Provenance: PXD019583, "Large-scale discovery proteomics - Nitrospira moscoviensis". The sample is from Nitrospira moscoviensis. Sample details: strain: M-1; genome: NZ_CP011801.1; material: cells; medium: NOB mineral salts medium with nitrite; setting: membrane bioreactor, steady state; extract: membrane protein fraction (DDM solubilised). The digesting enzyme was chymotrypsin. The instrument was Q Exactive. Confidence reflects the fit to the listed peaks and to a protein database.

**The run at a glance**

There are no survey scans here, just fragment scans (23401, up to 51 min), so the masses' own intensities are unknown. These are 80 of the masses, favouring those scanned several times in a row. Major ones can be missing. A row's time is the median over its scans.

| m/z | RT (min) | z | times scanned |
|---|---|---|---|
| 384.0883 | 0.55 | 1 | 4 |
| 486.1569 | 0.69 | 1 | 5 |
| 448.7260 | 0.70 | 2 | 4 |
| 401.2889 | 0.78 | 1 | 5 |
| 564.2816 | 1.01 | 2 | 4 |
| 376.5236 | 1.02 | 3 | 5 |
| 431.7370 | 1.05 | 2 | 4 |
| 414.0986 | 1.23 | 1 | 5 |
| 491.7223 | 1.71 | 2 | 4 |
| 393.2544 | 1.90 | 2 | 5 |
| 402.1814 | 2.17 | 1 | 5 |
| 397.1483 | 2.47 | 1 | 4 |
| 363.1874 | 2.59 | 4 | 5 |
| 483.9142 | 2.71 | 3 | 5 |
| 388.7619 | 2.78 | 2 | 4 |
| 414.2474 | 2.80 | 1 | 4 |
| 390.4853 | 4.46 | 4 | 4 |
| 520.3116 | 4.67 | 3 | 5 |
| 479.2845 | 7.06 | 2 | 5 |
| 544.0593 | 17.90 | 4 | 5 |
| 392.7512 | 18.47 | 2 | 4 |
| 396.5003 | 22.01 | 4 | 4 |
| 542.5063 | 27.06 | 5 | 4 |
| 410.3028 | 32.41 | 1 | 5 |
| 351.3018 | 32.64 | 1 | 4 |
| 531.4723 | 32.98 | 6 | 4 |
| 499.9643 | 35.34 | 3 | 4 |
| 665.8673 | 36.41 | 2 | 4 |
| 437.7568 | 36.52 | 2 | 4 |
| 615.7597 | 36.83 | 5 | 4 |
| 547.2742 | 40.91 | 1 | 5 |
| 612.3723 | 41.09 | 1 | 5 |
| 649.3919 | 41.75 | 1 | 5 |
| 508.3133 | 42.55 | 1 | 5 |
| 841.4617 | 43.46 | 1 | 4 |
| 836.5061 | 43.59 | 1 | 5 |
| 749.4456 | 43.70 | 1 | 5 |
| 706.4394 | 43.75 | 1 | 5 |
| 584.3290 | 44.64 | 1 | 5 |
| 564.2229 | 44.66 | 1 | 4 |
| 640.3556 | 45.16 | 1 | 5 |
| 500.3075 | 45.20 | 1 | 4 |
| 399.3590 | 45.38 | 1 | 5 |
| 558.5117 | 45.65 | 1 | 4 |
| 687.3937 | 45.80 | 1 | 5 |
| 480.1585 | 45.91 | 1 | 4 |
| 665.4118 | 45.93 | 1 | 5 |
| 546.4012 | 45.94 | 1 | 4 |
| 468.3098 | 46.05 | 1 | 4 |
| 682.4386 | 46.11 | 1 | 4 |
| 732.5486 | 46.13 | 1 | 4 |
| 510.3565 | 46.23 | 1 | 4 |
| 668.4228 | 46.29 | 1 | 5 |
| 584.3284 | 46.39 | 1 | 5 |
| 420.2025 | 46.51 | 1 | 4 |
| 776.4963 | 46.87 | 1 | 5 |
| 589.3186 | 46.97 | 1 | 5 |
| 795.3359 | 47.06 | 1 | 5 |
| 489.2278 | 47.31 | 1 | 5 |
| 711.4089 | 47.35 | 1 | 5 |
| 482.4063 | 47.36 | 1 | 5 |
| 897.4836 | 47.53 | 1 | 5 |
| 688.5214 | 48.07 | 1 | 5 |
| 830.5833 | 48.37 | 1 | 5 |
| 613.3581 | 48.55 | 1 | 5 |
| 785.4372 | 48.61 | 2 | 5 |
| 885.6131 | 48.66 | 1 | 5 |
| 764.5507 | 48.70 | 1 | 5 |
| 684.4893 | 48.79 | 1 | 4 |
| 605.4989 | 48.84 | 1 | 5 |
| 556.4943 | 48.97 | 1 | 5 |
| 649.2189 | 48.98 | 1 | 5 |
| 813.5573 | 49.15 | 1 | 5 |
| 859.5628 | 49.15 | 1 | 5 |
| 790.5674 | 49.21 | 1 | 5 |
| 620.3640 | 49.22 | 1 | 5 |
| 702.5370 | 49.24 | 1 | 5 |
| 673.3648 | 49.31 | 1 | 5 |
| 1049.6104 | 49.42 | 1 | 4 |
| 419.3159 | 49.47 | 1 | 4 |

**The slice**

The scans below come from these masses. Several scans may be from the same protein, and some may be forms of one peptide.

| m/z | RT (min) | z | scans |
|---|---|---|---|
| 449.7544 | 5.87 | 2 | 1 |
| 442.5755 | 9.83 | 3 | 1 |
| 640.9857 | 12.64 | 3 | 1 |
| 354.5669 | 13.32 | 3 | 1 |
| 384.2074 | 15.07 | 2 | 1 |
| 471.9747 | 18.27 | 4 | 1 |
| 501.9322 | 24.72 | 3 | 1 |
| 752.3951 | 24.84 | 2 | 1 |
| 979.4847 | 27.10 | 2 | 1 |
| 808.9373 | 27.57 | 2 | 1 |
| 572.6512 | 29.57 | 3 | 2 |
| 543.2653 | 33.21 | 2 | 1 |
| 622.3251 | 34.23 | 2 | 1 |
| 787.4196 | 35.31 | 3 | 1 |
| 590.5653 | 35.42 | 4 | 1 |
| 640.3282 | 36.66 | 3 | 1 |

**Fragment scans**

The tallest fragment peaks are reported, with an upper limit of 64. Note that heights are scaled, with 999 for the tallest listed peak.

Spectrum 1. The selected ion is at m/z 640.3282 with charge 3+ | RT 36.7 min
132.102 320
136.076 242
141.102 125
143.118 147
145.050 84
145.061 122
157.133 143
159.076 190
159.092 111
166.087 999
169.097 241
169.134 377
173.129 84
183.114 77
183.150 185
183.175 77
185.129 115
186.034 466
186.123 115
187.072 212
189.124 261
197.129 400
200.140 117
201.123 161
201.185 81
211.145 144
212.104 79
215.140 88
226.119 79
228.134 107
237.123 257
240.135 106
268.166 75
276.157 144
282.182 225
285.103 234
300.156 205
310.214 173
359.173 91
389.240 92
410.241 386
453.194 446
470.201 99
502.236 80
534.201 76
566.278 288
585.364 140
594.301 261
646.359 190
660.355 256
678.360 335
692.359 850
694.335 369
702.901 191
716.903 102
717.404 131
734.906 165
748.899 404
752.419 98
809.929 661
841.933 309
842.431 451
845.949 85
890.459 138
First choice: M[Oxidation]RDDEIARLAPVLADAF
How sure: 90%
From: Lipoprotein (NITMOv2_1527, A0A0K2GBJ4)
Ion assignments: 166.087 y1, 237.123 y2, 268.166 int APV, 282.182 int LAP, 300.156 int LAD, 310.214 int PVL, 470.201 b4-CH4SO, 502.236 b8 2+, 534.201 b4, 594.301 b10 2+, 692.359 b12 2+, 748.899 b13 2+, 841.933 b15 2+, 842.431 b15 2+ iso1

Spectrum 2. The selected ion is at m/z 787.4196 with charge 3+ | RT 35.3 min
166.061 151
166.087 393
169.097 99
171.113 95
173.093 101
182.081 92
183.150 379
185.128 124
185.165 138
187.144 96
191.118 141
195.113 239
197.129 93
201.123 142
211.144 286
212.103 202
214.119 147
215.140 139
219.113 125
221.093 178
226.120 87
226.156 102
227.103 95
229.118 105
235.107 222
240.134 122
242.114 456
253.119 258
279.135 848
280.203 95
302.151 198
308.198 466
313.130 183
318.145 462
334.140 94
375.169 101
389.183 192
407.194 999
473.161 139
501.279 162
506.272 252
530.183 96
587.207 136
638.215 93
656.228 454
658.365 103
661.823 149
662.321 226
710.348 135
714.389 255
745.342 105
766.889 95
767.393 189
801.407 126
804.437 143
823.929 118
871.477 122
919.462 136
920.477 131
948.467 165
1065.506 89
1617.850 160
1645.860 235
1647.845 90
First choice: RKTDHYFPNYPLLPPLPGSF picked at isotope +1
How sure: 99%
From: Lipoprotein (NITMOv2_1527, A0A0K2GBJ4)
Ion assignments: 166.087 y1, 235.107 y2-H2O, 242.114 int PGS, 253.119 y2, 308.198 int LPP, 375.169 int PNY, 389.183 y4-H2O, 407.194 y4, 501.279 b4, 661.823 b10 2+, 662.321 b10 2+ iso1, 710.348 b11 2+, 714.389 y7, 766.889 b12 2+, 767.393 b12 2+ iso1, 801.407 b6, 920.477 b15 2+, 948.467 b7, 1617.850 a13, 1645.860 b13

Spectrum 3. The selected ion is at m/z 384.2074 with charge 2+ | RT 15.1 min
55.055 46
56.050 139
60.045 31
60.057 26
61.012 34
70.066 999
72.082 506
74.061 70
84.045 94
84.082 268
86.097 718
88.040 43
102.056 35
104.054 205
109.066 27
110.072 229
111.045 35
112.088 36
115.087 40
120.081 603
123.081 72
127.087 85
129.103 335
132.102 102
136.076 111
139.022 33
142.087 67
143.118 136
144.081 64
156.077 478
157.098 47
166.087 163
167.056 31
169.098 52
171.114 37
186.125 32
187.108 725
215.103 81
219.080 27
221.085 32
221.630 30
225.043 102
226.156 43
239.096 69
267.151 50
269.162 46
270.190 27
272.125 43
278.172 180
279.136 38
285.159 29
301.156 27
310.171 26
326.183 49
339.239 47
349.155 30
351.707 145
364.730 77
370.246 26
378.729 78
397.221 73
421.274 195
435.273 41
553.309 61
First choice: DVGVAGLH
How sure: 45%
Not ruled out: DVGVAGIH [45%]
Leucine and isoleucine cannot be told apart here.
From: PurE domain-containing protein (NITMOv2_0481, A0A0K2G8K9)
Ion assignments under the best match: 72.082 imm. V, 86.097 imm. L/I, 88.040 a1, 110.072 imm. H, 156.077 y1, 187.108 a2, 215.103 b2, 269.162 y2, 272.125 b3, 285.159 int GVAG, 326.183 y3, 397.221 y4, 553.309 y6

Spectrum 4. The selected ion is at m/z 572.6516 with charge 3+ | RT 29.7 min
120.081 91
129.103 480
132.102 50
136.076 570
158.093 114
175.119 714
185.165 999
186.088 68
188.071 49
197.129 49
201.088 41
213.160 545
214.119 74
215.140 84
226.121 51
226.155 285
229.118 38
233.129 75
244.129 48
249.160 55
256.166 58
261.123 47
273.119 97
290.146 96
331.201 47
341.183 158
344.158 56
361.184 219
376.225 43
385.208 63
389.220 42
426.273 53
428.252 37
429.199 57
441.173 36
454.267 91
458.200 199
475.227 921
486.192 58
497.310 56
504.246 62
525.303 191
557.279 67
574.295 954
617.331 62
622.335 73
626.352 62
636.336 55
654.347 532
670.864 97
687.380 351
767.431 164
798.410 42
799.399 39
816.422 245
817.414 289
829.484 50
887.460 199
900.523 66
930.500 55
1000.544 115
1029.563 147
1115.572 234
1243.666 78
First choice: VLYPKDLAEIVNADR
How sure: 99%
From: OmpA-like domain-containing protein (NITMOv2_2507, A0A0K2GD97)
Ion assignments: 136.076 imm. Y, 158.093 y1-NH3, 175.119 y1, 185.165 a2, 186.088 int NA, 201.088 int AE, 213.160 b2, 214.119 int VN, 226.155 int PK, 229.118 int DL, 233.129 int YP-CO, 244.129 int KD, 261.123 int YP, 273.119 y2-NH3, 290.146 y2, 341.183 int PKD, 344.158 y3-NH3, 361.184 y3, 376.225 b3, 389.220 int YPK, 428.252 int KDLA, 429.199 int DLAE, 454.267 int PKDL, 458.200 y4-NH3, 475.227 y4, 504.246 int YPKD, 525.303 int PKDLA, 574.295 y5, 622.335 y11 2+, 654.347 int PKDLAE, 670.864 y12 2+, 687.380 y6, 798.410 y7-H2O, 799.399 y7-NH3, 816.422 y7, 829.484 b7, 887.460 y8, 900.523 b8, 1000.544 y9, 1029.563 b9, 1115.572 y10, 1243.666 y11

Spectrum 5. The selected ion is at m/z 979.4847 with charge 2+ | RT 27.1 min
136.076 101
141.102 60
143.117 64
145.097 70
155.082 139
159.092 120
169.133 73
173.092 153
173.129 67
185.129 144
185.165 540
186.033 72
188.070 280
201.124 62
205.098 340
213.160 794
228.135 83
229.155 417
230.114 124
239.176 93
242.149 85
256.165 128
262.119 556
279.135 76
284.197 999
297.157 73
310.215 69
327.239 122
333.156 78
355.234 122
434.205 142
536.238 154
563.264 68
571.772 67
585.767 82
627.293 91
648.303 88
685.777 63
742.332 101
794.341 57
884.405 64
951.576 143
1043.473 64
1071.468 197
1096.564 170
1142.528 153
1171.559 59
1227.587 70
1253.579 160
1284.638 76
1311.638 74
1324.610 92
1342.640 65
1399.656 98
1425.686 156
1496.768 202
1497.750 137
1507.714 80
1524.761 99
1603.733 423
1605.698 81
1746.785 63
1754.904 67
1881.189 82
First choice: VLAAPGMNRADSQNVTAGW
How sure: 99%
From: Lipoprotein (NITMOv2_1527, A0A0K2GBJ4)
Ion assignments: 145.097 int TA-CO, 155.082 int PG, 159.092 imm. W, 173.092 int TA, 173.129 int VT-CO, 185.129 int LA, 185.165 a2, 201.124 int VT, 205.098 y1, 213.160 b2, 230.114 int TAG, 256.165 int LAA, 262.119 y2, 284.197 b3, 297.157 int AAPG, 327.239 a4, 333.156 y3, 355.234 b4, 434.205 y4, 1096.564 b11, 1311.638 b13, 1425.686 b14, 1496.768 a15, 1524.761 b15, 1603.733 y15

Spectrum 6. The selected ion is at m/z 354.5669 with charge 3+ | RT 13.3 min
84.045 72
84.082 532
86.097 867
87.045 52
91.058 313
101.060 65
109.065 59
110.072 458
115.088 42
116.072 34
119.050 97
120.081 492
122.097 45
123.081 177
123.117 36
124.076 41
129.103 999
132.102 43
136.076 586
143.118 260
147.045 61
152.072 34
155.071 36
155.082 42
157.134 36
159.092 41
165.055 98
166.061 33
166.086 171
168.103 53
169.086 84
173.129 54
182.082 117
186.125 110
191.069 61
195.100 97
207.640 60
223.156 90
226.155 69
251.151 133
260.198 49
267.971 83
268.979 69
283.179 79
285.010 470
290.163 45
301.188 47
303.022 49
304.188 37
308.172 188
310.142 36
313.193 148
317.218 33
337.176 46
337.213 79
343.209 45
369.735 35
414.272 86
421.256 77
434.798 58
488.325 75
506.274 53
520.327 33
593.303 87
First choice: GLHLVKPGKL
How sure: 98%
From: HEPN domain-containing protein (NITMOv2_0577, A0A0K2G7T1)
Ion assignments: 84.082 imm. K-NH3, 86.097 imm. L/I, 110.072 imm. H, 132.102 y1, 143.118 a2, 207.640 y4 2+, 260.198 y2, 283.179 int KPG, 290.163 b3-H2O, 308.172 b3, 317.218 y3, 414.272 y4, 421.256 b4, 520.327 b5

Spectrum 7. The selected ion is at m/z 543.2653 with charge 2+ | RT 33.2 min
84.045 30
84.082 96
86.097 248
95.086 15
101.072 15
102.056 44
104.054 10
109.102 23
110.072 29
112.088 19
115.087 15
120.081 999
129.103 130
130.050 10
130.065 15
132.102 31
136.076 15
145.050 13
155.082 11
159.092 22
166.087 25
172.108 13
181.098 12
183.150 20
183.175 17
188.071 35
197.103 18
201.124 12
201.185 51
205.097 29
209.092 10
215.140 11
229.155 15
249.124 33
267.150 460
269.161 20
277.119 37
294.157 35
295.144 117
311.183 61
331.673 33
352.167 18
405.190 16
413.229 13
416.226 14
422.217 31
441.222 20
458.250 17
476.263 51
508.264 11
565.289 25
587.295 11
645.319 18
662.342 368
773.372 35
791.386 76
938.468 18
First choice: FFEPGRFW
How sure: 99%
From: Lipoprotein (NITMOv2_1527, A0A0K2GBJ4)
Ion assignments: 84.045 imm. E-H2O, 102.056 imm. E, 112.088 imm. R-NH3, 120.081 imm. F, 155.082 int PG, 159.092 imm. W, 205.097 y1, 249.124 int FE-CO, 267.150 a2, 277.119 int FE, 295.144 b2, 311.183 int PGR, 331.673 y5 2+, 352.167 y2, 441.222 b7 2+, 458.250 int PGRF, 508.264 y3, 565.289 y4, 645.319 y5-NH3, 662.342 y5, 773.372 y6-H2O, 791.386 y6

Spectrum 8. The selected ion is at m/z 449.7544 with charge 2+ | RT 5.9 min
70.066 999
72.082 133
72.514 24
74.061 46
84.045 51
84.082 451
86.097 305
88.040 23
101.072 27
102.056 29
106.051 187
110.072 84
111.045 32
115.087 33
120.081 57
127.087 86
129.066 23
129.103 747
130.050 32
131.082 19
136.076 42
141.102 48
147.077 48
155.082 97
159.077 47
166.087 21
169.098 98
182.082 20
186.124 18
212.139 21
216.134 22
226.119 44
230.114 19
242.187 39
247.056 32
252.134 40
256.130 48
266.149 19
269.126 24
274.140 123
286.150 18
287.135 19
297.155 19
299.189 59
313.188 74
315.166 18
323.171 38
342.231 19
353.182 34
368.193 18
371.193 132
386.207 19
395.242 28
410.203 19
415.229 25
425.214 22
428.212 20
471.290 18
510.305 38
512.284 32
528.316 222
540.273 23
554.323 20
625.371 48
First choice: LKSAAGPPAS
How sure: 99%
From: Lipoprotein (NITMOv2_1527, A0A0K2GBJ4)
Ion assignments: 70.066 imm. P, 84.082 imm. K-NH3, 86.097 imm. L/I, 88.040 y1-H2O, 101.072 int AG-CO, 106.051 y1, 127.087 int GP-CO, 129.066 int AG, 141.102 int PA-CO, 155.082 int GP, 159.077 y2-H2O, 169.098 int PA, 216.134 int KS, 226.119 int AGP, 230.114 int SAA, 242.187 b2, 252.134 int GPP, 256.130 y3-H2O, 266.149 int PPA, 274.140 y3, 287.135 int SAAG, 297.155 int AAGP, 313.188 b7 2+, 323.171 int AGPP, 353.182 y4-H2O, 371.193 y4, 410.203 y5-H2O, 428.212 y5, 471.290 b5, 510.305 b6-H2O, 528.316 b6, 625.371 b7

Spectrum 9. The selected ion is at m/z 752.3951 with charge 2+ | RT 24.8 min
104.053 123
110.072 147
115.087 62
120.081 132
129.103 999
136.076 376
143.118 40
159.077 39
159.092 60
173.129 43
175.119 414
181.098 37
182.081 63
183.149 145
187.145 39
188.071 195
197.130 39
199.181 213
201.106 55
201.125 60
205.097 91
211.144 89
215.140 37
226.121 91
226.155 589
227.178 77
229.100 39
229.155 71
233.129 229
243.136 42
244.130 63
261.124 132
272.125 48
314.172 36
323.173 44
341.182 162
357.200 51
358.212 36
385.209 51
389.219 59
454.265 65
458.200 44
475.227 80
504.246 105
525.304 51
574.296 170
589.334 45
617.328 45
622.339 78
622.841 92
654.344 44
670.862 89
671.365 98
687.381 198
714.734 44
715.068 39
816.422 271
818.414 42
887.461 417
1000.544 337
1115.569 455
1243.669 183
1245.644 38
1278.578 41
Compared with scan 4, the neutral mass is about 212.16 Da lighter. Shared peaks include scan 4's y6, y7, y8, y9, y10, y11, y11 2+ and y12 2+. Shifted by that mass: that scan's b7 to 617.328 (b5 here).
First choice: YPKDLAEIVNADR
How sure: 99%
From: OmpA-like domain-containing protein (NITMOv2_2507, A0A0K2GD97)
Ion assignments: 136.076 imm. Y, 175.119 y1, 215.140 int EI-CO, 226.155 int PK, 233.129 a2, 243.136 int EI, 244.130 int KD, 261.124 b2, 314.172 int LAE, 341.182 int PKD, 389.219 b3, 454.265 int PKDL, 458.200 y4-NH3, 475.227 y4, 504.246 b4, 525.304 int PKDLA, 574.296 y5, 589.334 a5, 617.328 b5, 622.339 y11 2+, 622.841 y11 2+ iso1, 654.344 int PKDLAE, 670.862 y12 2+, 671.365 y12 2+ iso1, 687.381 y6, 816.422 y7, 887.461 y8, 1000.544 y9, 1115.569 y10, 1243.669 y11

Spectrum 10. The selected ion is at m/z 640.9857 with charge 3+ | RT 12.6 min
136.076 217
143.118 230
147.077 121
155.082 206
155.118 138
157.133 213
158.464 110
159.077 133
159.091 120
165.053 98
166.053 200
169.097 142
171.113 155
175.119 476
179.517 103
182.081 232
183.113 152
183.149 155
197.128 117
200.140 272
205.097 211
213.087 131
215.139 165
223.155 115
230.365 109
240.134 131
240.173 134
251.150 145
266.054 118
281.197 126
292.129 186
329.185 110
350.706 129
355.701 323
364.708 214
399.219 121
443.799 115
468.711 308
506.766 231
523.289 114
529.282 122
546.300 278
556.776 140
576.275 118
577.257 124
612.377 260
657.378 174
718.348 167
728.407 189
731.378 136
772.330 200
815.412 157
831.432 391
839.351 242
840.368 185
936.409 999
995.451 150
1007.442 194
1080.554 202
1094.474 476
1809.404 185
First choice: RSPSTKAVSAPGESERDF
How sure: 90%
From: ATP-binding protein (NITMOv2_0506, A0A0K2G8N2)
Ion assignments: 329.185 b6 2+, 355.701 b7-H2O 2+, 364.708 b7 2+, 468.711 y8 2+, 529.282 b5, 657.378 b6, 728.407 b7, 839.351 y7, 936.409 y8, 1007.442 y9, 1094.474 y10

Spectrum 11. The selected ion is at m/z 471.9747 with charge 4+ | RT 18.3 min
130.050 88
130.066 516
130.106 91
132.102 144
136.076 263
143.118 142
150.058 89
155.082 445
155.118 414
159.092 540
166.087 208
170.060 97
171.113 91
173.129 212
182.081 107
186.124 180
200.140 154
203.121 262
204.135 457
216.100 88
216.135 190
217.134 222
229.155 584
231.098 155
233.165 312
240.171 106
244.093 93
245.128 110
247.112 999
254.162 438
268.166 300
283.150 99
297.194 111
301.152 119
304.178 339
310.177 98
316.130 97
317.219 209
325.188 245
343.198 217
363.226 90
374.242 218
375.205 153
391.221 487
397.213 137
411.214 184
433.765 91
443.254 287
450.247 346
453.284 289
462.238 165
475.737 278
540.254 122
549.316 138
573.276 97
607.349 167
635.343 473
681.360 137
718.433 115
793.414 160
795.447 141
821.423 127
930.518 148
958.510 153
First choice: unknown

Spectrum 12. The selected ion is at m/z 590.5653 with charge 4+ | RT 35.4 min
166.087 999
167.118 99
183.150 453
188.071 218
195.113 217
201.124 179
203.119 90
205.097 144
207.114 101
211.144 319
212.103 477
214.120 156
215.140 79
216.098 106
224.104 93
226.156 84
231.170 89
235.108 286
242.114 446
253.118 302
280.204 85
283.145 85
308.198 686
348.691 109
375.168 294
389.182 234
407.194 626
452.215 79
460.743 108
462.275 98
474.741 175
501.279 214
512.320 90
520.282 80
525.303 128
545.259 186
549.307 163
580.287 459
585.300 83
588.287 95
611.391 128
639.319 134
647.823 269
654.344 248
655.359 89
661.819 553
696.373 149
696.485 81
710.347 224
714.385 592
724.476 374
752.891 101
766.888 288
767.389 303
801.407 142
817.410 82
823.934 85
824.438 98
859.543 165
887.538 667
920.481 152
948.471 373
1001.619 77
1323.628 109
First choice: RKTDHYFPNYPLLPPLPGSF
How sure: 99%
From: Lipoprotein (NITMOv2_1527, A0A0K2GBJ4)
Ion assignments: 166.087 y1, 167.118 int PP-CO, 183.150 int PL-CO, 195.113 int PP, 211.144 int PL, 212.103 int PN, 224.104 int PGS-H2O, 235.108 y2-H2O, 242.114 int PGS, 253.118 y2, 308.198 int LPP, 375.168 int PNY, 389.182 y4-H2O, 407.194 y4, 462.275 int PPLPG, 474.741 b7 2+, 501.279 b4, 520.282 y5, 549.307 int PPLPGS, 580.287 b9 2+, 585.300 int PNYPL, 661.819 b10 2+, 696.373 y7-H2O, 710.347 b11 2+, 714.385 y7, 766.888 b12 2+, 767.389 b12 2+ iso1, 801.407 b6, 920.481 b15 2+, 948.471 b7

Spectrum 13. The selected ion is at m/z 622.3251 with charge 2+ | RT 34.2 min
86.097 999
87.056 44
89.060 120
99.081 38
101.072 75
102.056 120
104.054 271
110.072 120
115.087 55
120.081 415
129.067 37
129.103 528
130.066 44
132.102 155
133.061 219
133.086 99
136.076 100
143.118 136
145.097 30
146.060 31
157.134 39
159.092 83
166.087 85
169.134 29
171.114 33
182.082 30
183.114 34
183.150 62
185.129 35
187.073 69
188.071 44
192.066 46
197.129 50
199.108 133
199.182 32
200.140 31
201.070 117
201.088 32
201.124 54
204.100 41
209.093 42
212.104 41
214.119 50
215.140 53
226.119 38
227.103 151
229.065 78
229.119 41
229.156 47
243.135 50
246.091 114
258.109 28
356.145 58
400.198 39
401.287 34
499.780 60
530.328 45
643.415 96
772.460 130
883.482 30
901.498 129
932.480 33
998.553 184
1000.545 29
First choice: MNPEELERLL
How sure: 99%
From: PurE domain-containing protein (NITMOv2_0481, A0A0K2G8K9)
Ion assignments: 86.097 imm. L/I, 87.056 imm. N, 102.056 imm. E, 104.054 imm. M, 132.102 y1, 229.065 b2-NH3, 246.091 b2, 356.145 int PEE, 401.287 y3, 499.780 y8 2+, 530.328 y4, 643.415 y5, 772.460 y6, 883.482 y7-H2O, 901.498 y7, 998.553 y8

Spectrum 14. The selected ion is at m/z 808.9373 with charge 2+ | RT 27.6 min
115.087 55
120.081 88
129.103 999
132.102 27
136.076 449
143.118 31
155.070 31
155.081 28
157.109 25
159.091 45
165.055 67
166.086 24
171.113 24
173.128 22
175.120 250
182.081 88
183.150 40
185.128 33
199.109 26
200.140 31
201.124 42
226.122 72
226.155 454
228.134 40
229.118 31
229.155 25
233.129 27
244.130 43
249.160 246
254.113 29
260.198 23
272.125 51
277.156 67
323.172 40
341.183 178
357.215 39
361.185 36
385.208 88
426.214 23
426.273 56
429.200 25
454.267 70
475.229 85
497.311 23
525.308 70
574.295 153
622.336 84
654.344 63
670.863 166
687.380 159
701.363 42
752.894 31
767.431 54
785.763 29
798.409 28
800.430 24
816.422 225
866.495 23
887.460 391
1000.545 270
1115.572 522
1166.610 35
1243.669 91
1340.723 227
Compared with scan 4, the neutral mass is about 99.07 Da lighter. Recurring here: that scan's y6, y7, y8, y9, y10, y11, y11 2+ and y12 2+. Shifted by that mass: that scan's b3 to 277.156 (b2 here).
First choice: LYPKDLAEIVNADR
How sure: 99%
From: OmpA-like domain-containing protein (NITMOv2_2507, A0A0K2GD97)
Ion assignments: 136.076 imm. Y, 157.109 y1-H2O, 175.120 y1, 185.128 int LA, 201.124 int DL-CO, 226.155 int PK, 229.118 int DL, 244.130 int KD, 249.160 a2, 277.156 b2, 341.183 int PKD, 357.215 int KDL, 361.185 y3, 429.200 int DLAE, 454.267 int PKDL, 475.229 y4, 525.308 int PKDLA, 574.295 y5, 622.336 y11 2+, 654.344 int PKDLAE, 670.863 y12 2+, 687.380 y6, 798.409 y7-H2O, 800.430 parent-NH3 2+, 816.422 y7, 887.460 y8, 1000.545 y9, 1115.572 y10, 1243.669 y11, 1340.723 y12

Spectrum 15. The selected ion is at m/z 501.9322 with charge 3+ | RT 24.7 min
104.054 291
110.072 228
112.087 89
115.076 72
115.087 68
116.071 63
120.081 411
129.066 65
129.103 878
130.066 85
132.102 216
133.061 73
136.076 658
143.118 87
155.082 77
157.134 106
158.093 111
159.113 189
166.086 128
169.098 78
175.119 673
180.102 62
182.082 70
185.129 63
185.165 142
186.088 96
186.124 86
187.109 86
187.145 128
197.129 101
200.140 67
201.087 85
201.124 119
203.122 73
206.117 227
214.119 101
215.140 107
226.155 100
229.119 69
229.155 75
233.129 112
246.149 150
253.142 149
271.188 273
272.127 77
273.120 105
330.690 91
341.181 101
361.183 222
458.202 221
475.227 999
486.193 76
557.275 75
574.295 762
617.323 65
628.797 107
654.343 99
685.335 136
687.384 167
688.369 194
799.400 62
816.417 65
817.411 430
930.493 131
Same neutral mass as scan 9, at another charge and at about the same time. Shared peaks include scan 9's b5, y1, y4, y5, y6 and y7.
First choice: YPKDLAEIVNADR
How sure: 99%
From: OmpA-like domain-containing protein (NITMOv2_2507, A0A0K2GD97)
Ion assignments: 112.087 imm. R-NH3, 136.076 imm. Y, 157.134 int LA-CO, 158.093 y1-NH3, 175.119 y1, 185.129 int LA, 186.088 int NA, 186.124 int VN-CO, 201.087 int AE, 201.124 int DL-CO, 214.119 int VN, 226.155 int PK, 229.119 int DL, 233.129 a2, 273.120 y2-NH3, 341.181 int PKD, 361.183 y3, 458.202 y4-NH3, 475.227 y4, 557.275 y5-NH3, 574.295 y5, 617.323 b5, 654.343 int PKDLAE, 687.384 y6, 688.369 b6, 799.400 b7-H2O, 816.417 y7, 817.411 b7, 930.493 b8

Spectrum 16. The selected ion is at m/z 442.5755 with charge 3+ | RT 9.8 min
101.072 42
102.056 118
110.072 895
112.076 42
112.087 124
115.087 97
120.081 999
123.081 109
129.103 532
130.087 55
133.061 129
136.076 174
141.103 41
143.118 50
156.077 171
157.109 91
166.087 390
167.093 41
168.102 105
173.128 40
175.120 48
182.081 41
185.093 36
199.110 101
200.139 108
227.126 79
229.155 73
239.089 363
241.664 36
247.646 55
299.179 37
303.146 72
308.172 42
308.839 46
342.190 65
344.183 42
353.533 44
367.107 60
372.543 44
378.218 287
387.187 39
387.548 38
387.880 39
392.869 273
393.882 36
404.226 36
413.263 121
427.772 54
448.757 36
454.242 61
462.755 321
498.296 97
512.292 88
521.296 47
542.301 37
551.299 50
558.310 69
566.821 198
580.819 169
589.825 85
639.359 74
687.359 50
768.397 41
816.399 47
First choice: RKAGPEERVHF
How sure: 99%
From: Lipoprotein (NITMOv2_1527, A0A0K2GBJ4)
Ion assignments: 102.056 imm. E, 110.072 imm. H, 112.087 imm. R-NH3, 120.081 imm. F, 166.087 y1, 200.139 int KA, 303.146 y2, 344.183 y5 2+, 413.263 b4, 454.242 b8-NH3 2+, 462.755 b8 2+, 512.292 b9 2+, 558.310 y4, 580.819 b10 2+, 639.359 b6, 687.359 y5, 768.397 b7, 816.399 y6

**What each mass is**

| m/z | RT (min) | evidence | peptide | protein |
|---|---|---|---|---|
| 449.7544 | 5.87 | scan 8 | LKSAAGPPAS | Lipoprotein (A0A0K2GBJ4) |
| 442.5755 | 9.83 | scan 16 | RKAGPEERVHF | Lipoprotein (A0A0K2GBJ4) |
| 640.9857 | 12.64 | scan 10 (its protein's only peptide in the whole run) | RSPSTKAVSAPGESERDF | ATP-binding protein (A0A0K2G8N2) (rests on one peptide) |
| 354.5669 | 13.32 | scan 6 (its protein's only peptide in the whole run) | GLHLVKPGKL | HEPN domain-containing protein (A0A0K2G7T1) (rests on one peptide) |
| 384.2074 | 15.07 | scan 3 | DVGVAGLH (I or L uncertain) | PurE domain-containing protein (A0A0K2G8K9) |
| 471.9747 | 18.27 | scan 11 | not assigned | - |
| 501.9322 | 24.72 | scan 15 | YPKDLAEIVNADR | OmpA-like domain-containing protein (A0A0K2GD97) |
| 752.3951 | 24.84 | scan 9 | YPKDLAEIVNADR | OmpA-like domain-containing protein (A0A0K2GD97) |
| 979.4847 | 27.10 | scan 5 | VLAAPGMNRADSQNVTAGW | Lipoprotein (A0A0K2GBJ4) |
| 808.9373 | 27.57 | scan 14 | LYPKDLAEIVNADR | OmpA-like domain-containing protein (A0A0K2GD97) |
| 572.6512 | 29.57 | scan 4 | VLYPKDLAEIVNADR | OmpA-like domain-containing protein (A0A0K2GD97) |
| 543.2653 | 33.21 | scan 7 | FFEPGRFW | Lipoprotein (A0A0K2GBJ4) |
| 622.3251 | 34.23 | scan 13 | MNPEELERLL | PurE domain-containing protein (A0A0K2G8K9) |
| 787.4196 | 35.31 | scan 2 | RKTDHYFPNYPLLPPLPGSF picked at isotope +1 | Lipoprotein (A0A0K2GBJ4) |
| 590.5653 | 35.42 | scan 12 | RKTDHYFPNYPLLPPLPGSF | Lipoprotein (A0A0K2GBJ4) |
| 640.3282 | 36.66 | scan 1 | M[Oxidation]RDDEIARLAPVLADAF | Lipoprotein (A0A0K2GBJ4) |

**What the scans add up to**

- Scans 1, 2, 5, 7, 8, 12 and 16: 6 peptides of Lipoprotein (NITMOv2_1527, A0A0K2GBJ4). These scans cover residues 98-144, 166-185, 188-195 and 211-220 of its 220 residues.
- Scans 3 and 13: 2 peptides of PurE domain-containing protein (NITMOv2_0481, A0A0K2G8K9). These scans cover residues 1-10 and 152-159 of its 253 residues.
- Scans 4, 9, 14 and 15: 3 peptides of OmpA-like domain-containing protein (NITMOv2_2507, A0A0K2GD97). These scans cover residues 499-513 of its 513 residues.